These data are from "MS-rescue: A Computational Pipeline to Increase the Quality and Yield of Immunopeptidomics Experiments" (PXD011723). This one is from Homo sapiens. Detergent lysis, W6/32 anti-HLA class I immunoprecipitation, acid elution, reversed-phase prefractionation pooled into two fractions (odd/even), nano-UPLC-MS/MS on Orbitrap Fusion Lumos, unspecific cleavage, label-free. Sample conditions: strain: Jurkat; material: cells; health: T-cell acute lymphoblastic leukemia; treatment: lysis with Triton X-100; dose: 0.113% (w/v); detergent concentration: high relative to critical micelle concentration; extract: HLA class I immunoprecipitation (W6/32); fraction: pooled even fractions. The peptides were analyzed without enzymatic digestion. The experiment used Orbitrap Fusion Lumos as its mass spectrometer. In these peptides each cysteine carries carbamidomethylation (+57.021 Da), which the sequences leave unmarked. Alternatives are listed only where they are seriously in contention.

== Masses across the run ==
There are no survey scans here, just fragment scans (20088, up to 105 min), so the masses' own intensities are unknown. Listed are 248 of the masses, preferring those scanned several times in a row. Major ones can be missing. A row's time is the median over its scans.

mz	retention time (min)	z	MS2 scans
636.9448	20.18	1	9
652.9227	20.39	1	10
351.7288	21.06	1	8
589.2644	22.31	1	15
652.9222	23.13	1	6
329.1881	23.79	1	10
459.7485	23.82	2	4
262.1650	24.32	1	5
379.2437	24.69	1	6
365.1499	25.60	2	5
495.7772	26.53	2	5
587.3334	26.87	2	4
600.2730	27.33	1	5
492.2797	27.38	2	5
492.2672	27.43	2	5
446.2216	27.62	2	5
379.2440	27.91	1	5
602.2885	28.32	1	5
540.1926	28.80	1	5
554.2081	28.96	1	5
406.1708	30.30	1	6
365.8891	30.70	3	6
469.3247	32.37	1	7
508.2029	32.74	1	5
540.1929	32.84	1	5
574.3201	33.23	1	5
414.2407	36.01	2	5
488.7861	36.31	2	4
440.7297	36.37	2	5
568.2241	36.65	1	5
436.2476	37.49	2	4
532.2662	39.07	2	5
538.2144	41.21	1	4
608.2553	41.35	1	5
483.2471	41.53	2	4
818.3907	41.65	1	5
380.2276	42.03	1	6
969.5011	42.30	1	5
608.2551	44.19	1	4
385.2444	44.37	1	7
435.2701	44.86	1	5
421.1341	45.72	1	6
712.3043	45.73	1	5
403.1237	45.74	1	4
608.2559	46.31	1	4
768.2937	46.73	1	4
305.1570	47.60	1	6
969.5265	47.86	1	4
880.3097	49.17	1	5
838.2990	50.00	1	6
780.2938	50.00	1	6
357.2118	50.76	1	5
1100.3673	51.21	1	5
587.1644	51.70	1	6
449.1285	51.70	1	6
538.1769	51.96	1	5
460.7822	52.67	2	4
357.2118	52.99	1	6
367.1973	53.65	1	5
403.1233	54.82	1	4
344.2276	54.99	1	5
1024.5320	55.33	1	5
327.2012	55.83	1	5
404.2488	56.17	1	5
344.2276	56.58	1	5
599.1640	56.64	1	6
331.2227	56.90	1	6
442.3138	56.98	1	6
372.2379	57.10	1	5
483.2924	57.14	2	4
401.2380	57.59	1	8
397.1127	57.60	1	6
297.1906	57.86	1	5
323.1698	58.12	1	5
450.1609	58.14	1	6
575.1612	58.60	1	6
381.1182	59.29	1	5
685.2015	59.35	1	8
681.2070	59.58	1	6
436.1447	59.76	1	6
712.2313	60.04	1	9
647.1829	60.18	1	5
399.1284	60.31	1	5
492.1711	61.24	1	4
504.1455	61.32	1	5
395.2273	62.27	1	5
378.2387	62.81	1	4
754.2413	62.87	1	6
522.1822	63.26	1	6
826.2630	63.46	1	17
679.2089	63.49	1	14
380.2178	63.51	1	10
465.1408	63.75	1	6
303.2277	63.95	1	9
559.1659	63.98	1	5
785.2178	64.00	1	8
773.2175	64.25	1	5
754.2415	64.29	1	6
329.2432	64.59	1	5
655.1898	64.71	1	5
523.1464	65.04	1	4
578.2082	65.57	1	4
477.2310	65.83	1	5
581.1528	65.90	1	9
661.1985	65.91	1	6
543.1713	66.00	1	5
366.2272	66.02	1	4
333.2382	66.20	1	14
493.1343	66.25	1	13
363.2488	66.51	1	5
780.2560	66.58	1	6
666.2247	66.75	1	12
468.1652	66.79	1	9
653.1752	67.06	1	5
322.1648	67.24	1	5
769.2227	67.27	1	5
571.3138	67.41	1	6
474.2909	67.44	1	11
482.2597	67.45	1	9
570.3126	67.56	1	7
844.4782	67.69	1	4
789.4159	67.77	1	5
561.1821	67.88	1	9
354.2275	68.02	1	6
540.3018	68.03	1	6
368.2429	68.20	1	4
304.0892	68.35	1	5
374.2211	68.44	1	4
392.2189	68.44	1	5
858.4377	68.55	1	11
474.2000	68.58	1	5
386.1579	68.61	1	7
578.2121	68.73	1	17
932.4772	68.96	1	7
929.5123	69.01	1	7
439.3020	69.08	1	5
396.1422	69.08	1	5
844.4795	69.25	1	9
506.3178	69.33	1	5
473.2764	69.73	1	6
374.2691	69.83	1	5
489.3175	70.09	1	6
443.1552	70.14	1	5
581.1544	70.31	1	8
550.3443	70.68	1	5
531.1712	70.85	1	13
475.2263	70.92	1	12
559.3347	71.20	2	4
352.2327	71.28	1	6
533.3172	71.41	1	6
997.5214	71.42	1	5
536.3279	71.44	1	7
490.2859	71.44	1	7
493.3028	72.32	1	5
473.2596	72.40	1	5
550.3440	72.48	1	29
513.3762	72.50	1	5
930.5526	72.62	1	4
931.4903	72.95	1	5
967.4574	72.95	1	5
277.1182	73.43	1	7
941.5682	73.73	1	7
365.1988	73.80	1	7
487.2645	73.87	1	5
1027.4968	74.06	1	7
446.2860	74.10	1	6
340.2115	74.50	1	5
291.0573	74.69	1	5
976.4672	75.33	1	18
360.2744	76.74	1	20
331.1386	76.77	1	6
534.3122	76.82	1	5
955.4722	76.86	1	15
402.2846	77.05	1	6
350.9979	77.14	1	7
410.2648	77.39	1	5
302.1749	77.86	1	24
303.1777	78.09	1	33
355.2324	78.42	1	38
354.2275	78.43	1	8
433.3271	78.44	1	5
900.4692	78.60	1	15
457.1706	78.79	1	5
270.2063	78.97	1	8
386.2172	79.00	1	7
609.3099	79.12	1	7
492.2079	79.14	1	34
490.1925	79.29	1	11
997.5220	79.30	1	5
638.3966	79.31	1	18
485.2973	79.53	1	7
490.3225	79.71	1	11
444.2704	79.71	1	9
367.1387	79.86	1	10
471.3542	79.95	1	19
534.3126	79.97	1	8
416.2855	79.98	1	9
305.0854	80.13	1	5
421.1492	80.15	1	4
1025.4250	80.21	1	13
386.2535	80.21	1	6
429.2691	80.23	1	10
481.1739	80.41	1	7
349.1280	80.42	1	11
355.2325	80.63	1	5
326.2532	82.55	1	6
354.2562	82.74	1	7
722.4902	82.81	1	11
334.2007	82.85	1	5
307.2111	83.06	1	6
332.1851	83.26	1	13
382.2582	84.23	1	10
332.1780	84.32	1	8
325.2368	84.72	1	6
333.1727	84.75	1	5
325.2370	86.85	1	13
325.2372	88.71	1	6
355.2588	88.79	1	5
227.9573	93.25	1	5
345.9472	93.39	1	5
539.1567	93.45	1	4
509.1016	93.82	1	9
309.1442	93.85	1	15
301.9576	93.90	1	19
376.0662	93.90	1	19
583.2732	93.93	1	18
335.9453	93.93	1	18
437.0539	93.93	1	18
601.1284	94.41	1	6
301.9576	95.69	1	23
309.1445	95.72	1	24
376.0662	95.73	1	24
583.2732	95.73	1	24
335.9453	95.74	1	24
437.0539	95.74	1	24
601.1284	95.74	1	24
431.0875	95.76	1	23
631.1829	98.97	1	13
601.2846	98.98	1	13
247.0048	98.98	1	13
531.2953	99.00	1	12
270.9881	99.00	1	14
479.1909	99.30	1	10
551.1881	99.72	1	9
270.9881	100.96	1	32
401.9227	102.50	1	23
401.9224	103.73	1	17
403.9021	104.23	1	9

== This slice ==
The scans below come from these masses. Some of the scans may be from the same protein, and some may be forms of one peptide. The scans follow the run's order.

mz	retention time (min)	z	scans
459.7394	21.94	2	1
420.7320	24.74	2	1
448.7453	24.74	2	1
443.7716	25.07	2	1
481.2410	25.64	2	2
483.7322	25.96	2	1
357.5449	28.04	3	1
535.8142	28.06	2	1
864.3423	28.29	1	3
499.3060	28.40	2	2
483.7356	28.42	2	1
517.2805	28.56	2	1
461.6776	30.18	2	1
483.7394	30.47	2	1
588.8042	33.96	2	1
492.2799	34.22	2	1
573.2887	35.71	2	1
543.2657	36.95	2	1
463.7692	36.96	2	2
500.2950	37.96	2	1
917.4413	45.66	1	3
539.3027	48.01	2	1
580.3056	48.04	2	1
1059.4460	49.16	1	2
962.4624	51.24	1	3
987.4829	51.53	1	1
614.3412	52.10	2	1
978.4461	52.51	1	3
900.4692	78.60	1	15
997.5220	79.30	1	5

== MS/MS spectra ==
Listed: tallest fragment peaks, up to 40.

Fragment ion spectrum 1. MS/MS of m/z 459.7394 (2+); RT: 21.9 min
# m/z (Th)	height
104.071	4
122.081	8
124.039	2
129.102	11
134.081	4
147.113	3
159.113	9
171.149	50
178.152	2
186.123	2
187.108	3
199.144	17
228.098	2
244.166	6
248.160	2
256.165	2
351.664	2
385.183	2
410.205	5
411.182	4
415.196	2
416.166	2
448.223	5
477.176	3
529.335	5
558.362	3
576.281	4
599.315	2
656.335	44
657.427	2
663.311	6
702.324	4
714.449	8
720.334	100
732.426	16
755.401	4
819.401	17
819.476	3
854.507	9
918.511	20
Proposed peptide: VVGSQGM[Oxidation]PK
Match confidence: near certain
Not ruled out: -
Protein: T-complex protein 1 subunit alpha (TCP1, P17987)
What each peak is: 147.113 y1; 244.166 y2; 448.223 y4; 576.281 y5; 663.311 y6; 720.334 y7; 819.401 y8; 410.205 y8^2+; 199.144 b2; 256.165 b3; 129.102 y1-H2O; 599.315 y6-CH4SO; 656.335 y7-CH4SO; 702.324 y7-H2O; 351.664 y7-H2O^2+; 755.401 y8-CH4SO; 171.149 a2

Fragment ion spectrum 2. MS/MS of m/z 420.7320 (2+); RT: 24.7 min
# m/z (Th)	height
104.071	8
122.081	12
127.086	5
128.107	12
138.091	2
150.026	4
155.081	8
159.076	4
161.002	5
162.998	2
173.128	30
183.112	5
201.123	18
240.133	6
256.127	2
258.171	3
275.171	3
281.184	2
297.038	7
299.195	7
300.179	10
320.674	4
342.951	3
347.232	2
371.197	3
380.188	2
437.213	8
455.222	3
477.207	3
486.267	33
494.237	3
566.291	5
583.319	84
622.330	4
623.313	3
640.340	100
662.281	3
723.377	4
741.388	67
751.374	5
Proposed peptide: VTGPPNAGK
Match confidence: near certain
Not ruled out: -
Protein: 5-taurinomethyluridine-[tRNA] synthase subunit GTPB3, mitochondrial (GTPBP3, Q969Y2)
What each peak is: 275.171 y3; 486.267 y5; 583.319 y6; 640.340 y7; 320.674 y7^2+; 741.388 y8; 371.197 y8^2+; 201.123 b2; 566.291 b6; 623.313 y7-NH3; 723.377 y8-H2O; 183.112 b2-H2O; 240.133 b3-H2O; 173.128 a2; 127.086 internal-GP-CO; 155.081 internal-GP; 159.076 internal-TG; 256.127 internal-TGP; 437.213 internal-PPNAG

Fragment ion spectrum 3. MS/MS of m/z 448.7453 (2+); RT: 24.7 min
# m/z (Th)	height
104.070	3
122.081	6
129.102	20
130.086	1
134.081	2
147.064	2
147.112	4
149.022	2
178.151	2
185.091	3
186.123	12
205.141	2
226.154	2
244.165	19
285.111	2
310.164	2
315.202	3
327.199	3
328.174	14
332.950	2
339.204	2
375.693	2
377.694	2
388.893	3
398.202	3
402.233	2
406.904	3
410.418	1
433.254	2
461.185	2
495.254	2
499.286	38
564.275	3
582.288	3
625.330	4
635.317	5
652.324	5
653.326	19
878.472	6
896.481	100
Proposed peptide: [Gln->pyro-Glu]-QTGKPSAPK
Match confidence: near certain
Not ruled out: -
Protein: Proline-, glutamic acid- and leucine-rich protein 1 (PELP1, Q8IZL8)
What each peak is: 147.112 y1; 244.165 y2; 315.202 y3; 402.233 y4; 499.286 y5; 398.202 b4; 495.254 b5; 582.288 b6; 653.326 b7; 375.693 b8^2+; 129.102 y1-H2O; 130.086 y1-NH3; 226.154 y2-H2O; 564.275 b6-H2O; 635.317 b7-H2O; 185.091 a2; 625.330 a7; 896.481 precursor

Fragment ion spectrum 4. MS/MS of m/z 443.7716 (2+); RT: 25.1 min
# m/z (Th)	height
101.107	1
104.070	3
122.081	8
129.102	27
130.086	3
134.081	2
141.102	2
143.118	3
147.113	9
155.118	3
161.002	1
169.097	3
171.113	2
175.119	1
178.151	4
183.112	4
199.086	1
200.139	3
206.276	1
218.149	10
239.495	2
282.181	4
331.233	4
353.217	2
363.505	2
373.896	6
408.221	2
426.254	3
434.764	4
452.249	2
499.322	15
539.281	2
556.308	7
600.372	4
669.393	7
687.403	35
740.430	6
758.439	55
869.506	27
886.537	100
Proposed peptide: KASTPALAK
Match confidence: near certain
Not ruled out: -
Protein: Coiled-coil domain-containing protein 71 (CCDC71, Q8IV32)
What each peak is: 147.113 y1; 218.149 y2; 331.233 y3; 499.322 y5; 600.372 y6; 687.403 y7; 758.439 y8; 200.139 b2; 556.308 b6; 669.393 b7; 740.430 b8; 129.102 y1-H2O; 130.086 y1-NH3; 183.112 b2-NH3; 539.281 b6-NH3; 101.107 a1; 434.764 precursor-H2O^2+; 886.537 precursor; 141.102 internal-PA-CO; 169.097 internal-PA; 282.181 internal-PAL; 353.217 internal-PALA

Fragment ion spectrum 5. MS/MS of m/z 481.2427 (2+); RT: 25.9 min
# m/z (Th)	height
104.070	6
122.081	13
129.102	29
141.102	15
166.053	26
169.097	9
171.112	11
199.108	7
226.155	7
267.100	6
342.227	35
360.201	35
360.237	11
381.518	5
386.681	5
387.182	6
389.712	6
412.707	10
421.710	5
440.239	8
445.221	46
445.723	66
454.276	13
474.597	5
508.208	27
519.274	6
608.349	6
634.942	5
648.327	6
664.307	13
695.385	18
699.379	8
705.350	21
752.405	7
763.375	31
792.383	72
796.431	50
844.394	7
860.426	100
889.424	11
Proposed peptide: TPVRPGSTM[Oxidation]
Match confidence: near certain
Not ruled out: -
Protein: Pogo transposable element with ZNF domain (POGZ, Q7Z3K3)
What each peak is: 166.053 y1; 267.100 y2; 508.208 y5; 664.307 y6; 763.375 y7; 860.426 y8; 199.108 b2; 454.276 b4; 608.349 b6; 695.385 b7; 796.431 b8; 699.379 y7-CH4SO; 421.710 y8-H2O^2+; 389.712 b8-H2O^2+; 171.112 a2

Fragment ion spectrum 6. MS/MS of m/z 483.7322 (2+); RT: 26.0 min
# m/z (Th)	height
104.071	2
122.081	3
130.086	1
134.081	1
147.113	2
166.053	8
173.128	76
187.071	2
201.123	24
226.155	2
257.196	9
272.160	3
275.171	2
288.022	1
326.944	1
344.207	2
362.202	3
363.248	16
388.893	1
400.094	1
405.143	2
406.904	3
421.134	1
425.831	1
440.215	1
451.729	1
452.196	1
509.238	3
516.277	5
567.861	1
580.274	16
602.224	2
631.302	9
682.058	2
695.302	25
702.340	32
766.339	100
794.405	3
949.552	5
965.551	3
Proposed peptide: SLADAM[Oxidation]SQK
Match confidence: near certain
Not ruled out: -
Protein: Signal transducer and activator of transcription 5B (STAT5B, P51692)
What each peak is: 147.113 y1; 275.171 y2; 362.202 y3; 509.238 y4; 580.274 y5; 695.302 y6; 766.339 y7; 440.215 y8^2+; 201.123 b2; 272.160 b3; 130.086 y1-NH3; 516.277 y5-CH4SO; 631.302 y6-CH4SO; 702.340 y7-CH4SO; 173.128 a2; 451.729 precursor-CH4SO^2+; 187.071 internal-AD; 405.143 internal-ADAM[Oxidation]

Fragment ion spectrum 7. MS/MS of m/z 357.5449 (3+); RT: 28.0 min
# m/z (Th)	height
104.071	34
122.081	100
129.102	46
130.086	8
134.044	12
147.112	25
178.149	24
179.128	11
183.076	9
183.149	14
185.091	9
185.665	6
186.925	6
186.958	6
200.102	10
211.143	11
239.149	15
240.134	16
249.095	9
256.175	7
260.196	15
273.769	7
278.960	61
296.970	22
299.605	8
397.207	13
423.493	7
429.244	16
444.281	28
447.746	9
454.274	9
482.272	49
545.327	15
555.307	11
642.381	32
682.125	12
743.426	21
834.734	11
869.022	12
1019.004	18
Proposed peptide: AQKTPTSPLK
Match confidence: near certain
Not ruled out: -
Protein: SWI/SNF-related matrix-associated actin-dependent regulator of chromatin subfamily A member 5 (SMARCA5, O60264)
What each peak is: 147.112 y1; 260.196 y2; 179.128 y3^2+; 444.281 y4; 545.327 y5; 642.381 y6; 743.426 y7; 200.102 b2; 429.244 b4; 129.102 y1-H2O; 130.086 y1-NH3; 183.076 b2-NH3

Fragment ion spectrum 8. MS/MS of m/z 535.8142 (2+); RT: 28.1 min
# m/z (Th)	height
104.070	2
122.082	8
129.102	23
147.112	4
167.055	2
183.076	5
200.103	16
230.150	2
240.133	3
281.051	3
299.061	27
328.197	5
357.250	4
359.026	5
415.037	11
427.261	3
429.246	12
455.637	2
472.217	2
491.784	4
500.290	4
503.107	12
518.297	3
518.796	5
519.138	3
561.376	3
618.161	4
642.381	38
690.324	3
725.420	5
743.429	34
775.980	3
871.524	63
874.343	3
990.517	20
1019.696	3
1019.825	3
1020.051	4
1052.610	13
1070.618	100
Same neutral mass as scan 7, in a different charge state and at about the same time. Recurring here: scan 7's b2, b4, y1, y6 and y7.
Proposed peptide: AQKTPTSPLK
Match confidence: near certain
Not ruled out: -
Protein: SWI/SNF-related matrix-associated actin-dependent regulator of chromatin subfamily A member 5 (SMARCA5, O60264)
What each peak is: 147.112 y1; 357.250 y3; 642.381 y6; 743.429 y7; 871.524 y8; 500.290 y9^2+; 200.103 b2; 328.197 b3; 429.246 b4; 129.102 y1-H2O; 725.420 y7-H2O; 491.784 y9-NH3^2+; 183.076 b2-NH3; 1070.618 precursor; 230.150 internal-KT

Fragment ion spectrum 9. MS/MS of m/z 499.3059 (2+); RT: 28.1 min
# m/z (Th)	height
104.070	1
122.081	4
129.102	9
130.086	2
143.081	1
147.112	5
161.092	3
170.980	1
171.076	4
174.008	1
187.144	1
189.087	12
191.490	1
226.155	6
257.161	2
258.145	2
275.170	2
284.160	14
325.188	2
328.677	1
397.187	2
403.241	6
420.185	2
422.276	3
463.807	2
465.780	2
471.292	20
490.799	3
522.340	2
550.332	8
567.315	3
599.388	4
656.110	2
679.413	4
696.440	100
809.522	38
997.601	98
Proposed peptide: STLPKPVQK
Match confidence: near certain
Not ruled out: -
Protein: Double-stranded RNA-binding protein Staufen homolog 2 (STAU2, Q9NUL3)
What each peak is: 147.112 y1; 275.170 y2; 471.292 y4; 599.388 y5; 696.440 y6; 809.522 y7; 189.087 b2; 129.102 y1-H2O; 130.086 y1-NH3; 257.161 y2-H2O; 258.145 y2-NH3; 679.413 y6-NH3; 171.076 b2-H2O; 284.160 b3-H2O; 161.092 a2; 997.601 precursor; 226.155 internal-PK; 325.188 internal-PVQ; 422.276 internal-PKPV; 550.332 internal-PKPVQ

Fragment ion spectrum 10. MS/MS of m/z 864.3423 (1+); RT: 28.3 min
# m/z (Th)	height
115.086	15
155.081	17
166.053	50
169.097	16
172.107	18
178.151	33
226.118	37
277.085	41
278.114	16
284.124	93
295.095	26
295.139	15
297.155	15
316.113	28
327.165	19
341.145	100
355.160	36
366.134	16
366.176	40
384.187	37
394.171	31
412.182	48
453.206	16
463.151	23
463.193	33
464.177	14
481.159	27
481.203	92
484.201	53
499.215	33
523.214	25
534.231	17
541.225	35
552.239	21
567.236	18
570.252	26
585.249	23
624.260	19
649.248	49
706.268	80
Proposed peptide: SAGPADAEM[Oxidation]
Match confidence: near certain
Not ruled out: -
Protein: SWI/SNF-related matrix-associated actin-dependent regulator of chromatin subfamily A member 5 (SMARCA5, O60264)
What each peak is: 166.053 y1; 295.095 y2; 366.134 y3; 481.159 y4; 649.248 y6; 706.268 y7; 384.187 b5; 499.215 b6; 570.252 b7; 277.085 y2-H2O; 463.151 y4-H2O; 585.249 y6-CH4SO; 295.139 b4-H2O; 366.176 b5-H2O; 481.203 b6-H2O; 552.239 b7-H2O; 226.118 internal-AGP; 284.124 internal-PAD; 297.155 internal-AGPA; 316.113 internal-DAE; 341.145 internal-GPAD; 355.160 internal-PADA; 484.201 internal-PADAE

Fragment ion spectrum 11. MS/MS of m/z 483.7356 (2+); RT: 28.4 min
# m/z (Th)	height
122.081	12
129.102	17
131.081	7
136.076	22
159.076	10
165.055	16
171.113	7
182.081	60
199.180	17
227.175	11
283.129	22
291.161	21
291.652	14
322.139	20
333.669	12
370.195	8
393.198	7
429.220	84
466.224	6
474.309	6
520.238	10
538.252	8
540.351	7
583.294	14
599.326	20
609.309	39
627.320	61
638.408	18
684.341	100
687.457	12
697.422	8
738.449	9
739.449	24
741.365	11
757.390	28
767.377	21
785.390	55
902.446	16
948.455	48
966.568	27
Proposed peptide: RTGNPTGTY
Match confidence: near certain
Not ruled out: -
Protein: Probable ATP-dependent RNA helicase DDX5 (DDX5, P17844)
What each peak is: 182.081 y1; 283.129 y2; 538.252 y5; 429.220 b4; 627.320 b6; 684.341 b7; 785.390 b8; 393.198 b8^2+; 322.139 y3-H2O; 520.238 y5-H2O; 609.309 b6-H2O; 333.669 b7-H2O^2+; 767.377 b8-H2O; 599.326 a6; 757.390 a8; 131.081 internal-TG-CO; 159.076 internal-TG; 136.076 imm Y

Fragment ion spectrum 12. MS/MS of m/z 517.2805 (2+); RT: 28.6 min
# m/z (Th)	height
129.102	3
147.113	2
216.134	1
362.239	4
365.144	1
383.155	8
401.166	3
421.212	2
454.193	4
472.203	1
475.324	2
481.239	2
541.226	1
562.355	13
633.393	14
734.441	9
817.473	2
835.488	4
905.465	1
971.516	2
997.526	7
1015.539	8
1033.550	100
Proposed peptide: [Gln->pyro-Glu]-QSTTASLSKK
Match confidence: near certain
Not ruled out: -
Protein: Exopolyphosphatase PRUNE1 (PRUNE1, Q86TP1)
What each peak is: 147.113 y1; 362.239 y3; 475.324 y4; 562.355 y5; 633.393 y6; 734.441 y7; 835.488 y8; 401.166 b4; 472.203 b5; 129.102 y1-H2O; 817.473 y8-H2O; 383.155 b4-H2O; 454.193 b5-H2O; 541.226 b6-H2O; 1033.550 precursor

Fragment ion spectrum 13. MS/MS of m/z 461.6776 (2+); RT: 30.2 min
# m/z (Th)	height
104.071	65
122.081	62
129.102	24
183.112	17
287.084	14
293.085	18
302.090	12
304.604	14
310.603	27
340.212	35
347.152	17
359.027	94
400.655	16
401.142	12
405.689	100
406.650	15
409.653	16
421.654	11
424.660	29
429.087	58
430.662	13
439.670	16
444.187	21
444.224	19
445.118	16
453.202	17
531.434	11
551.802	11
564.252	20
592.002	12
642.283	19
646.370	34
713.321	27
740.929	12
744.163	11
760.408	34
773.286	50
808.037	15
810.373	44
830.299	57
Proposed peptide: no confident match

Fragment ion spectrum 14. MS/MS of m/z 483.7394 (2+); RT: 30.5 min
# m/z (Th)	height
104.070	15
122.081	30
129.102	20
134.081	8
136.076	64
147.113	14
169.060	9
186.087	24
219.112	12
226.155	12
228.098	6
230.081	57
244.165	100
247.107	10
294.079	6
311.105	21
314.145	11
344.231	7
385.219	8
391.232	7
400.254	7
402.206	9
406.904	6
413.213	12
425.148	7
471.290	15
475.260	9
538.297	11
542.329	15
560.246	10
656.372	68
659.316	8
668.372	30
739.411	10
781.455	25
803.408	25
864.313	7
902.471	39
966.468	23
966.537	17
Proposed peptide: YM[Oxidation]NAAGVPK
Match confidence: near certain
Not ruled out: -
Protein: Histone acetyltransferase KAT6A (KAT6A, Q92794)
What each peak is: 147.113 y1; 244.165 y2; 400.254 y4; 471.290 y5; 542.329 y6; 656.372 y7; 803.408 y8; 402.206 y8^2+; 311.105 b2; 425.148 b3; 129.102 y1-H2O; 226.155 y2-H2O; 739.411 y8-CH4SO; 247.107 b2-CH4SO; 560.246 b6-CH4SO; 659.316 b7-CH4SO; 966.468 precursor; 186.087 internal-NA; 314.145 internal-NAAG; 136.076 imm Y

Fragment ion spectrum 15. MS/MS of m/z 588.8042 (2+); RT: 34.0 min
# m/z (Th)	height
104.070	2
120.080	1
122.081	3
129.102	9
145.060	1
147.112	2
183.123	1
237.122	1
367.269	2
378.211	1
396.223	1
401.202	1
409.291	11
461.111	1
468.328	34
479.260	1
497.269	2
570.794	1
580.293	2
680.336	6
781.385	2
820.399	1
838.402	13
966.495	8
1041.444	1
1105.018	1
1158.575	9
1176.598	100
Proposed peptide: [Gln->pyro-Glu]-QVKGTGANGSFK
Match confidence: very likely
Not ruled out: -
Protein: Histone H1.10 (H1-10, Q92522)
What each peak is: 147.112 y1; 680.336 y7; 781.385 y8; 838.402 y9; 966.495 y10; 396.223 b4; 497.269 b5; 129.102 y1-H2O; 820.399 y9-H2O; 378.211 b4-H2O; 479.260 b5-H2O; 580.293 precursor-NH3^2+; 1176.598 precursor; 120.080 imm F

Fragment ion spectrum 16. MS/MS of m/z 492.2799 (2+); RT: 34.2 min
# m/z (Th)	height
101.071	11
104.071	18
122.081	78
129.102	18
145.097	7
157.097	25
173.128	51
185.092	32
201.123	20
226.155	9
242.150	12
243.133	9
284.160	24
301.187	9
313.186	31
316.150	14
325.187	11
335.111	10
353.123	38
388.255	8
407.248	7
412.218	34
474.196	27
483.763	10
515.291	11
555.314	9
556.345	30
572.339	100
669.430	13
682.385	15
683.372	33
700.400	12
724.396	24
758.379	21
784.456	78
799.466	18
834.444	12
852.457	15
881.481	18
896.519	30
Proposed peptide: SPVQPSKQL
Match confidence: near certain
Not ruled out: -
Protein: Double-stranded RNA-binding protein Staufen homolog 2 (STAU2, Q9NUL3)
What each peak is: 388.255 y3; 572.339 y5; 700.400 y6; 799.466 y7; 896.519 y8; 185.092 b2; 284.160 b3; 412.218 b4; 724.396 b7; 852.457 b8; 242.150 y2-H2O; 243.133 y2-NH3; 555.314 y5-NH3; 682.385 y6-H2O; 683.372 y6-NH3; 834.444 b8-H2O; 157.097 a2; 483.763 precursor-NH3^2+; 313.186 internal-PSK; 325.187 internal-PVQ; 101.071 imm Q

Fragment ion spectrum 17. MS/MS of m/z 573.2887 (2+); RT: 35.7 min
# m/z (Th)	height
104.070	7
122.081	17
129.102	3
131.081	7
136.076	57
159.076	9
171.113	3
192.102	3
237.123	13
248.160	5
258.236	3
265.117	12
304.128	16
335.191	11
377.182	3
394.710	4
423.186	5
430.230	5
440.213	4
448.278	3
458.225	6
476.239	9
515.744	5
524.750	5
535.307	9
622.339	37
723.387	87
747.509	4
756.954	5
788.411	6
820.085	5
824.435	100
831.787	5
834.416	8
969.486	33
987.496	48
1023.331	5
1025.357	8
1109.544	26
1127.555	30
Proposed peptide: GTYTTSSLSTK
Match confidence: near certain
Not ruled out: -
Protein: Protein PRRC2C (PRRC2C, Q9Y520)
What each peak is: 248.160 y2; 335.191 y3; 448.278 y4; 535.307 y5; 622.339 y6; 723.387 y7; 824.435 y8; 987.496 y9; 159.076 b2; 423.186 b4; 129.102 y1-H2O; 969.486 y9-H2O; 304.128 b3-H2O; 131.081 a2; 237.123 internal-TY-CO; 265.117 internal-TY; 136.076 imm Y

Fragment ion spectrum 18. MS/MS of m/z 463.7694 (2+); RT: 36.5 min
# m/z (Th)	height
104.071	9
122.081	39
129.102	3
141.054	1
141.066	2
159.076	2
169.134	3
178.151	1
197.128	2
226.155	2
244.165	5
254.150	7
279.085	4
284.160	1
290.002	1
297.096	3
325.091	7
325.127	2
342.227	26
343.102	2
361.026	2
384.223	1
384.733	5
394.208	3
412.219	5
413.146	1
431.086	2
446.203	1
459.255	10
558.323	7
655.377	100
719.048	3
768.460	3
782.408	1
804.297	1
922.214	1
Proposed peptide: GTLPVSQPK
Match confidence: near certain
Not ruled out: -
Protein: Ubiquitin carboxyl-terminal hydrolase 10 (USP10, Q14694)
What each peak is: 244.165 y2; 459.255 y4; 558.323 y5; 655.377 y6; 768.460 y7; 384.733 y7^2+; 159.076 b2; 129.102 y1-H2O; 226.155 y2-H2O; 141.066 b2-H2O; 254.150 b3-H2O; 169.134 internal-PV-CO; 197.128 internal-PV; 284.160 internal-PVS; 412.219 internal-PVSQ

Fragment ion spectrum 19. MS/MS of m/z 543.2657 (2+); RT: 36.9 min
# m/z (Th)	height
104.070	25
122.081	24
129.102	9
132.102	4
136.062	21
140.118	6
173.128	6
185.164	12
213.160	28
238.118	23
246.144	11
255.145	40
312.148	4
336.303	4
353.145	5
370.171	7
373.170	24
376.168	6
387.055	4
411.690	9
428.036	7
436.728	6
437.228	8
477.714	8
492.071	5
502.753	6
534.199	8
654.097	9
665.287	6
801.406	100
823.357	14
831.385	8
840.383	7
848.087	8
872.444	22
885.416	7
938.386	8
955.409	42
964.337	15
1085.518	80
Proposed peptide: no peptide assigned

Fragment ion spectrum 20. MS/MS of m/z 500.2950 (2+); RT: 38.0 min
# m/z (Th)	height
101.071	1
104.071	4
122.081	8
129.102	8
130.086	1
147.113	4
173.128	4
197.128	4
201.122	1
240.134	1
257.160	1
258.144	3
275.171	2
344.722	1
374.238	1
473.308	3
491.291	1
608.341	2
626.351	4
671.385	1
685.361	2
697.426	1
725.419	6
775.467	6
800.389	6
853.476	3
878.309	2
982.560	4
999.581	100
Proposed peptide: [Gln->pyro-Glu]-QLSSKVVQK
Match confidence: near certain
Not ruled out: -
Protein: Fas-activated serine/threonine kinase (FASTK, Q14296)
What each peak is: 147.113 y1; 275.171 y2; 374.238 y3; 473.308 y4; 344.722 y6^2+; 775.467 y7; 626.351 b6; 725.419 b7; 853.476 b8; 129.102 y1-H2O; 130.086 y1-NH3; 257.160 y2-H2O; 258.144 y2-NH3; 608.341 b6-H2O; 197.128 a2; 697.426 a7; 491.291 precursor-H2O^2+; 999.581 precursor; 101.071 imm Q

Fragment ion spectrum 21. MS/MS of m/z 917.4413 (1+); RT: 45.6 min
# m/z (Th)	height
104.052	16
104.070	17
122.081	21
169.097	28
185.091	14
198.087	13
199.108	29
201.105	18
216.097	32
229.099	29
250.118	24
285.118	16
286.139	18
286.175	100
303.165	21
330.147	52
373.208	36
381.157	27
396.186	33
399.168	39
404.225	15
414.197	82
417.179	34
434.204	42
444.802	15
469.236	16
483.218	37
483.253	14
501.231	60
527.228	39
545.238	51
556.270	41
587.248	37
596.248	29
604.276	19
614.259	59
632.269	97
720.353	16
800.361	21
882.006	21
Proposed peptide: MPTSQSPAV
Match confidence: near certain
Not ruled out: -
Protein: Transcription initiation factor TFIID subunit 9 (TAF9, Q16594)
What each peak is: 286.175 y3; 373.208 y4; 229.099 b2; 330.147 b3; 417.179 b4; 545.238 b5; 632.269 b6; 800.361 b8; 483.253 y5-H2O; 399.168 b4-H2O; 527.228 b5-H2O; 614.259 b6-H2O; 201.105 a2; 604.276 a6; 169.097 internal-PA; 185.091 internal-SP; 198.087 internal-SQ-H2O; 199.108 internal-PT; 216.097 internal-SQ; 286.139 internal-PTS; 414.197 internal-PTSQ; 501.231 internal-PTSQS; 104.052 imm M

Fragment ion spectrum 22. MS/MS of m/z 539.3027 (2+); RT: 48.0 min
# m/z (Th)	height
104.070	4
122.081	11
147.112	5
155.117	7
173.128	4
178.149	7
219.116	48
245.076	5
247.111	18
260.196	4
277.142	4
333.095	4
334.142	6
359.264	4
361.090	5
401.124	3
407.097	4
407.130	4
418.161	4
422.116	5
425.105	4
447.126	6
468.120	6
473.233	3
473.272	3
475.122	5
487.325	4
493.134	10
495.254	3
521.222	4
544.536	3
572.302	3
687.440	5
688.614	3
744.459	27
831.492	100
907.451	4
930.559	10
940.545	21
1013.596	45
Proposed peptide: M[Oxidation]VSGSIQVLK
Match confidence: near certain
Not ruled out: -
Protein: Syntaxin-10 (STX10, O60499)
What each peak is: 147.112 y1; 260.196 y2; 359.264 y3; 487.325 y4; 687.440 y6; 744.459 y7; 831.492 y8; 930.559 y9; 247.111 b2; 334.142 b3; 219.116 a2

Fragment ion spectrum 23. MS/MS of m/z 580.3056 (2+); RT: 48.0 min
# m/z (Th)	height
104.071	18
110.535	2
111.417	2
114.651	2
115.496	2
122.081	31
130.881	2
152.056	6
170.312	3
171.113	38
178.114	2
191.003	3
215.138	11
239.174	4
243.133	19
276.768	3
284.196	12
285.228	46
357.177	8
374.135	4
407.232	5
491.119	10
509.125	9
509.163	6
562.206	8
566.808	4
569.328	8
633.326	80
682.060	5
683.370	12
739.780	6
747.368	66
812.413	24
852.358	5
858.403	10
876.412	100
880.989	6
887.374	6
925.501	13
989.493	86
Proposed peptide: AVIENPEM[Oxidation]LK
Match confidence: near certain
Not ruled out: -
Protein: Protein HIRA (HIRA, P54198)
What each peak is: 407.232 y3; 633.326 y5; 747.368 y6; 876.412 y7; 989.493 y8; 171.113 b2; 284.196 b3; 569.328 y5-CH4SO; 683.370 y6-CH4SO; 812.413 y7-CH4SO; 858.403 y7-H2O; 925.501 y8-CH4SO; 215.138 internal-IE-CO; 243.133 internal-IE; 357.177 internal-IEN; 374.135 internal-PEM[Oxidation]

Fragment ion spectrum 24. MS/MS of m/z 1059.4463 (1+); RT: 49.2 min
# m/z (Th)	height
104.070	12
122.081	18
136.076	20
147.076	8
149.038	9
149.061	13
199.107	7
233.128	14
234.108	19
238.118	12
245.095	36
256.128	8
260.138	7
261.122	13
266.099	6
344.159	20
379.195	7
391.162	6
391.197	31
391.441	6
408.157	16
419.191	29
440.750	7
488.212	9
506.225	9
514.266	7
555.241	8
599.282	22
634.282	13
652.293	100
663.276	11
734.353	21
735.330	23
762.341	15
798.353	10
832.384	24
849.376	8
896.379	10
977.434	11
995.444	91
Proposed peptide: YPM[Oxidation]PTGYSQ
Match confidence: near certain
Not ruled out: -
Protein: Probable ATP-dependent RNA helicase DDX5 (DDX5, P17844)
What each peak is: 147.076 y1; 234.108 y2; 555.241 y5; 652.293 y6; 896.379 y8; 261.122 b2; 408.157 b3; 663.276 b6; 634.282 y6-H2O; 735.330 y7-CH4SO; 832.384 y8-CH4SO; 344.159 b3-CH4SO; 599.282 b6-CH4SO; 762.341 b7-CH4SO; 849.376 b8-CH4SO; 233.128 a2; 995.444 precursor-CH4SO; 238.118 internal-PTG-H2O; 256.128 internal-PTG; 419.191 internal-PTGY; 506.225 internal-PTGYS; 136.076 imm Y

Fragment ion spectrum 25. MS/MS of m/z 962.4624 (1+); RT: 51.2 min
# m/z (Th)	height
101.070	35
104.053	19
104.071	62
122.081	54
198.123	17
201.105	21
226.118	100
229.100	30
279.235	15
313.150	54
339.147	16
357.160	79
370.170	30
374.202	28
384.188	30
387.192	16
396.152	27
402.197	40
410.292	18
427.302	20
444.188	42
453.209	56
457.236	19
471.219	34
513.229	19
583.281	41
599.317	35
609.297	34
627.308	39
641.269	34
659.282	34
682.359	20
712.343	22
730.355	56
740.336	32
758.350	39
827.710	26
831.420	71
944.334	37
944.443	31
Proposed peptide: MPQSGTGVSV
Match confidence: near certain
Not ruled out: -
Protein: 26S proteasome non-ATPase regulatory subunit 14 (PSMD14, O00487)
What each peak is: 831.420 y9; 229.100 b2; 357.160 b3; 444.188 b4; 659.282 b7; 758.350 b8; 641.269 b7-H2O; 740.336 b8-H2O; 201.105 a2; 730.355 a8; 944.443 precursor-H2O; 313.150 internal-PQS; 370.170 internal-PQSG; 471.219 internal-PQSGT; 101.070 imm Q; 104.053 imm M

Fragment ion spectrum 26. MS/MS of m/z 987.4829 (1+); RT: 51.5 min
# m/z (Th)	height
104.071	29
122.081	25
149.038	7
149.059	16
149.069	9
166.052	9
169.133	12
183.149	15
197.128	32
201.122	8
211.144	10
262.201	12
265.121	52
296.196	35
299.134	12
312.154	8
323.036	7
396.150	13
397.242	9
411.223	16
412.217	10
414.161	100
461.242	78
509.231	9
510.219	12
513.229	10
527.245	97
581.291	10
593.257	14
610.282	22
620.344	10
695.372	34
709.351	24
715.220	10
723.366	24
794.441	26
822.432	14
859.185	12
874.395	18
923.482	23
Proposed peptide: LPSNDPVVM[Oxidation]
Match confidence: near certain
Not ruled out: -
Protein: Serine/threonine-protein kinase mTOR (MTOR, P42345)
What each peak is: 166.052 y1; 265.121 y2; 461.242 y4; 874.395 y8; 211.144 b2; 412.217 b4; 527.245 b5; 723.366 b7; 822.432 b8; 201.122 y2-CH4SO; 397.242 y4-CH4SO; 509.231 b5-H2O; 510.219 b5-NH3; 183.149 a2; 695.372 a7; 794.441 a8; 923.482 precursor-CH4SO; 296.196 internal-PVV; 299.134 internal-PSN; 312.154 internal-DPV; 411.223 internal-DPVV; 414.161 internal-PSND; 610.282 internal-PSNDPV

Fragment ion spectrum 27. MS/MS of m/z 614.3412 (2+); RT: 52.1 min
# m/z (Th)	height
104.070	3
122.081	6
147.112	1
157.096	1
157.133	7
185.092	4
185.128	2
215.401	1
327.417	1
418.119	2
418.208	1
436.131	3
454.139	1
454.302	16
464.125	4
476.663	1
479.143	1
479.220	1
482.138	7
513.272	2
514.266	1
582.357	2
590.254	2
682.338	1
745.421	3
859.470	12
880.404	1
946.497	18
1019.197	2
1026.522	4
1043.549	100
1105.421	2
Proposed peptide: ALPSNYQPPLK
Match confidence: near certain
Not ruled out: -
Protein: Homeobox protein Hox-B3 (HOXB3, P14651)
What each peak is: 147.112 y1; 454.302 y4; 582.357 y5; 745.421 y6; 859.470 y7; 946.497 y8; 1043.549 y9; 185.128 b2; 1026.522 y9-NH3; 513.272 y9-H2O^2+; 157.133 a2; 157.096 internal-PS-CO; 185.092 internal-PS; 590.254 internal-PSNYQ

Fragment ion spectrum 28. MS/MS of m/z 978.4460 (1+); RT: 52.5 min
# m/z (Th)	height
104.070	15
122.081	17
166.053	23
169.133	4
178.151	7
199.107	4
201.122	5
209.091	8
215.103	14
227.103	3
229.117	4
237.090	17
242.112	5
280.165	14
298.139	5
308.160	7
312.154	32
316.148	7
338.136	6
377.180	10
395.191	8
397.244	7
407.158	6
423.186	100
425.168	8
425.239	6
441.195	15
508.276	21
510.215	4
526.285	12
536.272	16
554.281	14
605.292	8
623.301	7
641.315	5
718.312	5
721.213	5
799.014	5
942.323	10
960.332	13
Proposed peptide: EPVDISTAM[Oxidation]
Match confidence: near certain
Not ruled out: -
Protein: Protein SON (SON, P18583)
What each peak is: 166.053 y1; 237.090 y2; 338.136 y3; 425.168 y4; 227.103 b2; 441.195 b4; 554.281 b5; 641.315 b6; 407.158 y4-H2O; 423.186 b4-H2O; 536.272 b5-H2O; 623.301 b6-H2O; 199.107 a2; 526.285 a5; 201.122 internal-IS; 215.103 internal-VD; 229.117 internal-DI; 298.139 internal-DIS-H2O; 312.154 internal-PVD; 316.148 internal-DIS; 425.239 internal-PVDI

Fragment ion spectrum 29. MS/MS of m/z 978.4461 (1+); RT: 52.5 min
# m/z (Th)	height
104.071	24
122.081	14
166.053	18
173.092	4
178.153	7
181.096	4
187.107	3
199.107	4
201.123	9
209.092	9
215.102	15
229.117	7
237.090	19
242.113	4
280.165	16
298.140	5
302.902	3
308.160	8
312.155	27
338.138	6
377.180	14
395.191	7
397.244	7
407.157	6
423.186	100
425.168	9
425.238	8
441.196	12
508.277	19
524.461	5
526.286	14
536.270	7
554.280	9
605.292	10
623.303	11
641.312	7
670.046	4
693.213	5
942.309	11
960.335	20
The same precursor as scan 28 and at about the same time. Shared peaks include that scan's b4, b5, b6, y1, y2, y3 and y4.
Proposed peptide: EPVDISTAM[Oxidation]
Match confidence: near certain
Not ruled out: -
Protein: Protein SON (SON, P18583)
What each peak is: 166.053 y1; 237.090 y2; 338.138 y3; 425.168 y4; 441.196 b4; 554.280 b5; 641.312 b6; 173.092 y2-CH4SO; 407.157 y4-H2O; 423.186 b4-H2O; 536.270 b5-H2O; 623.303 b6-H2O; 199.107 a2; 526.286 a5; 187.107 internal-VD-CO; 201.123 internal-IS; 215.102 internal-VD; 229.117 internal-DI; 312.155 internal-PVD; 425.238 internal-PVDI

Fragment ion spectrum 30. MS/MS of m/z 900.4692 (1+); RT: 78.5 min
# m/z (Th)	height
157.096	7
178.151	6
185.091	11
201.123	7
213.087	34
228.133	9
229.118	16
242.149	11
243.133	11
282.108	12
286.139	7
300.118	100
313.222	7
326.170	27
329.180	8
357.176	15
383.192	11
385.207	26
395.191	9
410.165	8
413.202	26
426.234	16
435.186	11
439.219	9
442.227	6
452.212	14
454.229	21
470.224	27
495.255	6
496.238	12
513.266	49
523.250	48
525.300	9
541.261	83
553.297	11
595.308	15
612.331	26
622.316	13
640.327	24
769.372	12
Proposed peptide: SPDLGAVEL
Match confidence: near certain
Not ruled out: -
Protein: Serine/threonine-protein kinase N1 (PKN1, Q16512)
What each peak is: 185.091 b2; 300.118 b3; 413.202 b4; 470.224 b5; 541.261 b6; 640.327 b7; 769.372 b8; 243.133 y2-H2O; 395.191 b4-H2O; 452.212 b5-H2O; 523.250 b6-H2O; 622.316 b7-H2O; 157.096 a2; 385.207 a4; 442.227 a5; 513.266 a6; 612.331 a7; 201.123 internal-DL-CO; 213.087 internal-PD; 228.133 internal-GAV; 229.118 internal-DL; 242.149 internal-LGA; 286.139 internal-DLG; 326.170 internal-PDL; 357.176 internal-DLGA; 383.192 internal-PDLG; 454.229 internal-PDLGA; 553.297 internal-PDLGAV

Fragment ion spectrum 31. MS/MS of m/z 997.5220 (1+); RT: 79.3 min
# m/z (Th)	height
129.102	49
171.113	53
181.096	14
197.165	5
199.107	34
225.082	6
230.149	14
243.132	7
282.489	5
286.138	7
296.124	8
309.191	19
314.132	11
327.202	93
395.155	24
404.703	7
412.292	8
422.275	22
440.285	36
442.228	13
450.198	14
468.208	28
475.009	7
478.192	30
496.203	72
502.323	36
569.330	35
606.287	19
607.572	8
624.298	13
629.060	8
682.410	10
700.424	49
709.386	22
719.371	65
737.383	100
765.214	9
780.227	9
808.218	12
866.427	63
Proposed peptide: [Gln->pyro-Glu]-QADPTKLEL
Match confidence: near certain
Not ruled out: -
Protein: Pre-mRNA-splicing factor SLU7 (SLU7, O95391)
What each peak is: 502.323 y4; 700.424 y6; 395.155 b4; 496.203 b5; 624.298 b6; 737.383 b7; 866.427 b8; 243.132 y2-H2O; 682.410 y6-H2O; 478.192 b5-H2O; 606.287 b6-H2O; 719.371 b7-H2O; 468.208 a5; 709.386 a7; 171.113 internal-PT-CO; 181.096 internal-PT-H2O; 199.107 internal-PT; 230.149 internal-TK; 296.124 internal-DPT-H2O; 309.191 internal-PTK-H2O; 314.132 internal-DPT; 327.202 internal-PTK; 440.285 internal-PTKL; 442.228 internal-DPTK; 569.330 internal-PTKLE

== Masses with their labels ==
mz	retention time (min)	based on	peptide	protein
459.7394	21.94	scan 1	VVGSQGM[Oxidation]PK	TCP1
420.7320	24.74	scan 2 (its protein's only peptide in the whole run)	VTGPPNAGK	GTPBP3 (rests on one peptide)
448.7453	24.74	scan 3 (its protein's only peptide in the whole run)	[Gln->pyro-Glu]-QTGKPSAPK	PELP1 (rests on one peptide)
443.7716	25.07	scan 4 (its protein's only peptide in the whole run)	KASTPALAK	CCDC71 (rests on one peptide)
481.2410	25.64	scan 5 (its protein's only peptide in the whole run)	TPVRPGSTM[Oxidation]	POGZ (rests on one peptide)
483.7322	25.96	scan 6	SLADAM[Oxidation]SQK	STAT5B
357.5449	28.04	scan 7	AQKTPTSPLK	SMARCA5
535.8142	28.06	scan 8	AQKTPTSPLK	SMARCA5
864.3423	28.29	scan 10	SAGPADAEM[Oxidation]	SMARCA5
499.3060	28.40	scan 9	STLPKPVQK	STAU2
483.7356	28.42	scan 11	RTGNPTGTY	DDX5
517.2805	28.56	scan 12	[Gln->pyro-Glu]-QSTTASLSKK	PRUNE1
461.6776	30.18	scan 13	not assigned	-
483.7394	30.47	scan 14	YM[Oxidation]NAAGVPK	KAT6A
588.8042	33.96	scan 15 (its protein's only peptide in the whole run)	[Gln->pyro-Glu]-QVKGTGANGSFK	H1-10 (rests on one peptide)
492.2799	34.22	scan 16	SPVQPSKQL	STAU2
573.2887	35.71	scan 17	GTYTTSSLSTK	PRRC2C
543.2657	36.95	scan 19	not assigned	-
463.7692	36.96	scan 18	GTLPVSQPK	USP10
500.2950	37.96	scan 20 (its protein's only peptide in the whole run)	[Gln->pyro-Glu]-QLSSKVVQK	FASTK (rests on one peptide)
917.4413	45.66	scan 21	MPTSQSPAV	TAF9
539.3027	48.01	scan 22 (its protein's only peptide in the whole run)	M[Oxidation]VSGSIQVLK	STX10 (rests on one peptide)
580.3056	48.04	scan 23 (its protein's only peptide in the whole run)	AVIENPEM[Oxidation]LK	HIRA (rests on one peptide)
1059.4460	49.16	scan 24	YPM[Oxidation]PTGYSQ	DDX5
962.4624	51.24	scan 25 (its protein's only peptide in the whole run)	MPQSGTGVSV	PSMD14 (rests on one peptide)
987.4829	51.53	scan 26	LPSNDPVVM[Oxidation]	MTOR
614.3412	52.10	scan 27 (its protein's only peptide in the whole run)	ALPSNYQPPLK	HOXB3 (rests on one peptide)
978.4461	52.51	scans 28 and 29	EPVDISTAM[Oxidation]	SON
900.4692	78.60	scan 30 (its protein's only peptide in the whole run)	SPDLGAVEL	PKN1 (rests on one peptide)
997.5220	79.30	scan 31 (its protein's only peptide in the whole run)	[Gln->pyro-Glu]-QADPTKLEL	SLU7 (rests on one peptide)

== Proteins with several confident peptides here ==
- Scans 7, 8 and 10: 2 peptides of SWI/SNF-related matrix-associated actin-dependent regulator of chromatin subfamily A member 5 (SMARCA5, O60264). These scans cover residues 50-58 and 110-119 of its 1052 residues.
- Scans 9 and 16: 2 peptides of Double-stranded RNA-binding protein Staufen homolog 2 (STAU2, Q9NUL3). These scans cover residues 73-81 and 492-500 of its 570 residues.
- Scans 11 and 24: 2 peptides of Probable ATP-dependent RNA helicase DDX5 (DDX5, P17844). These scans cover residues 559-567 and 606-614 of its 614 residues.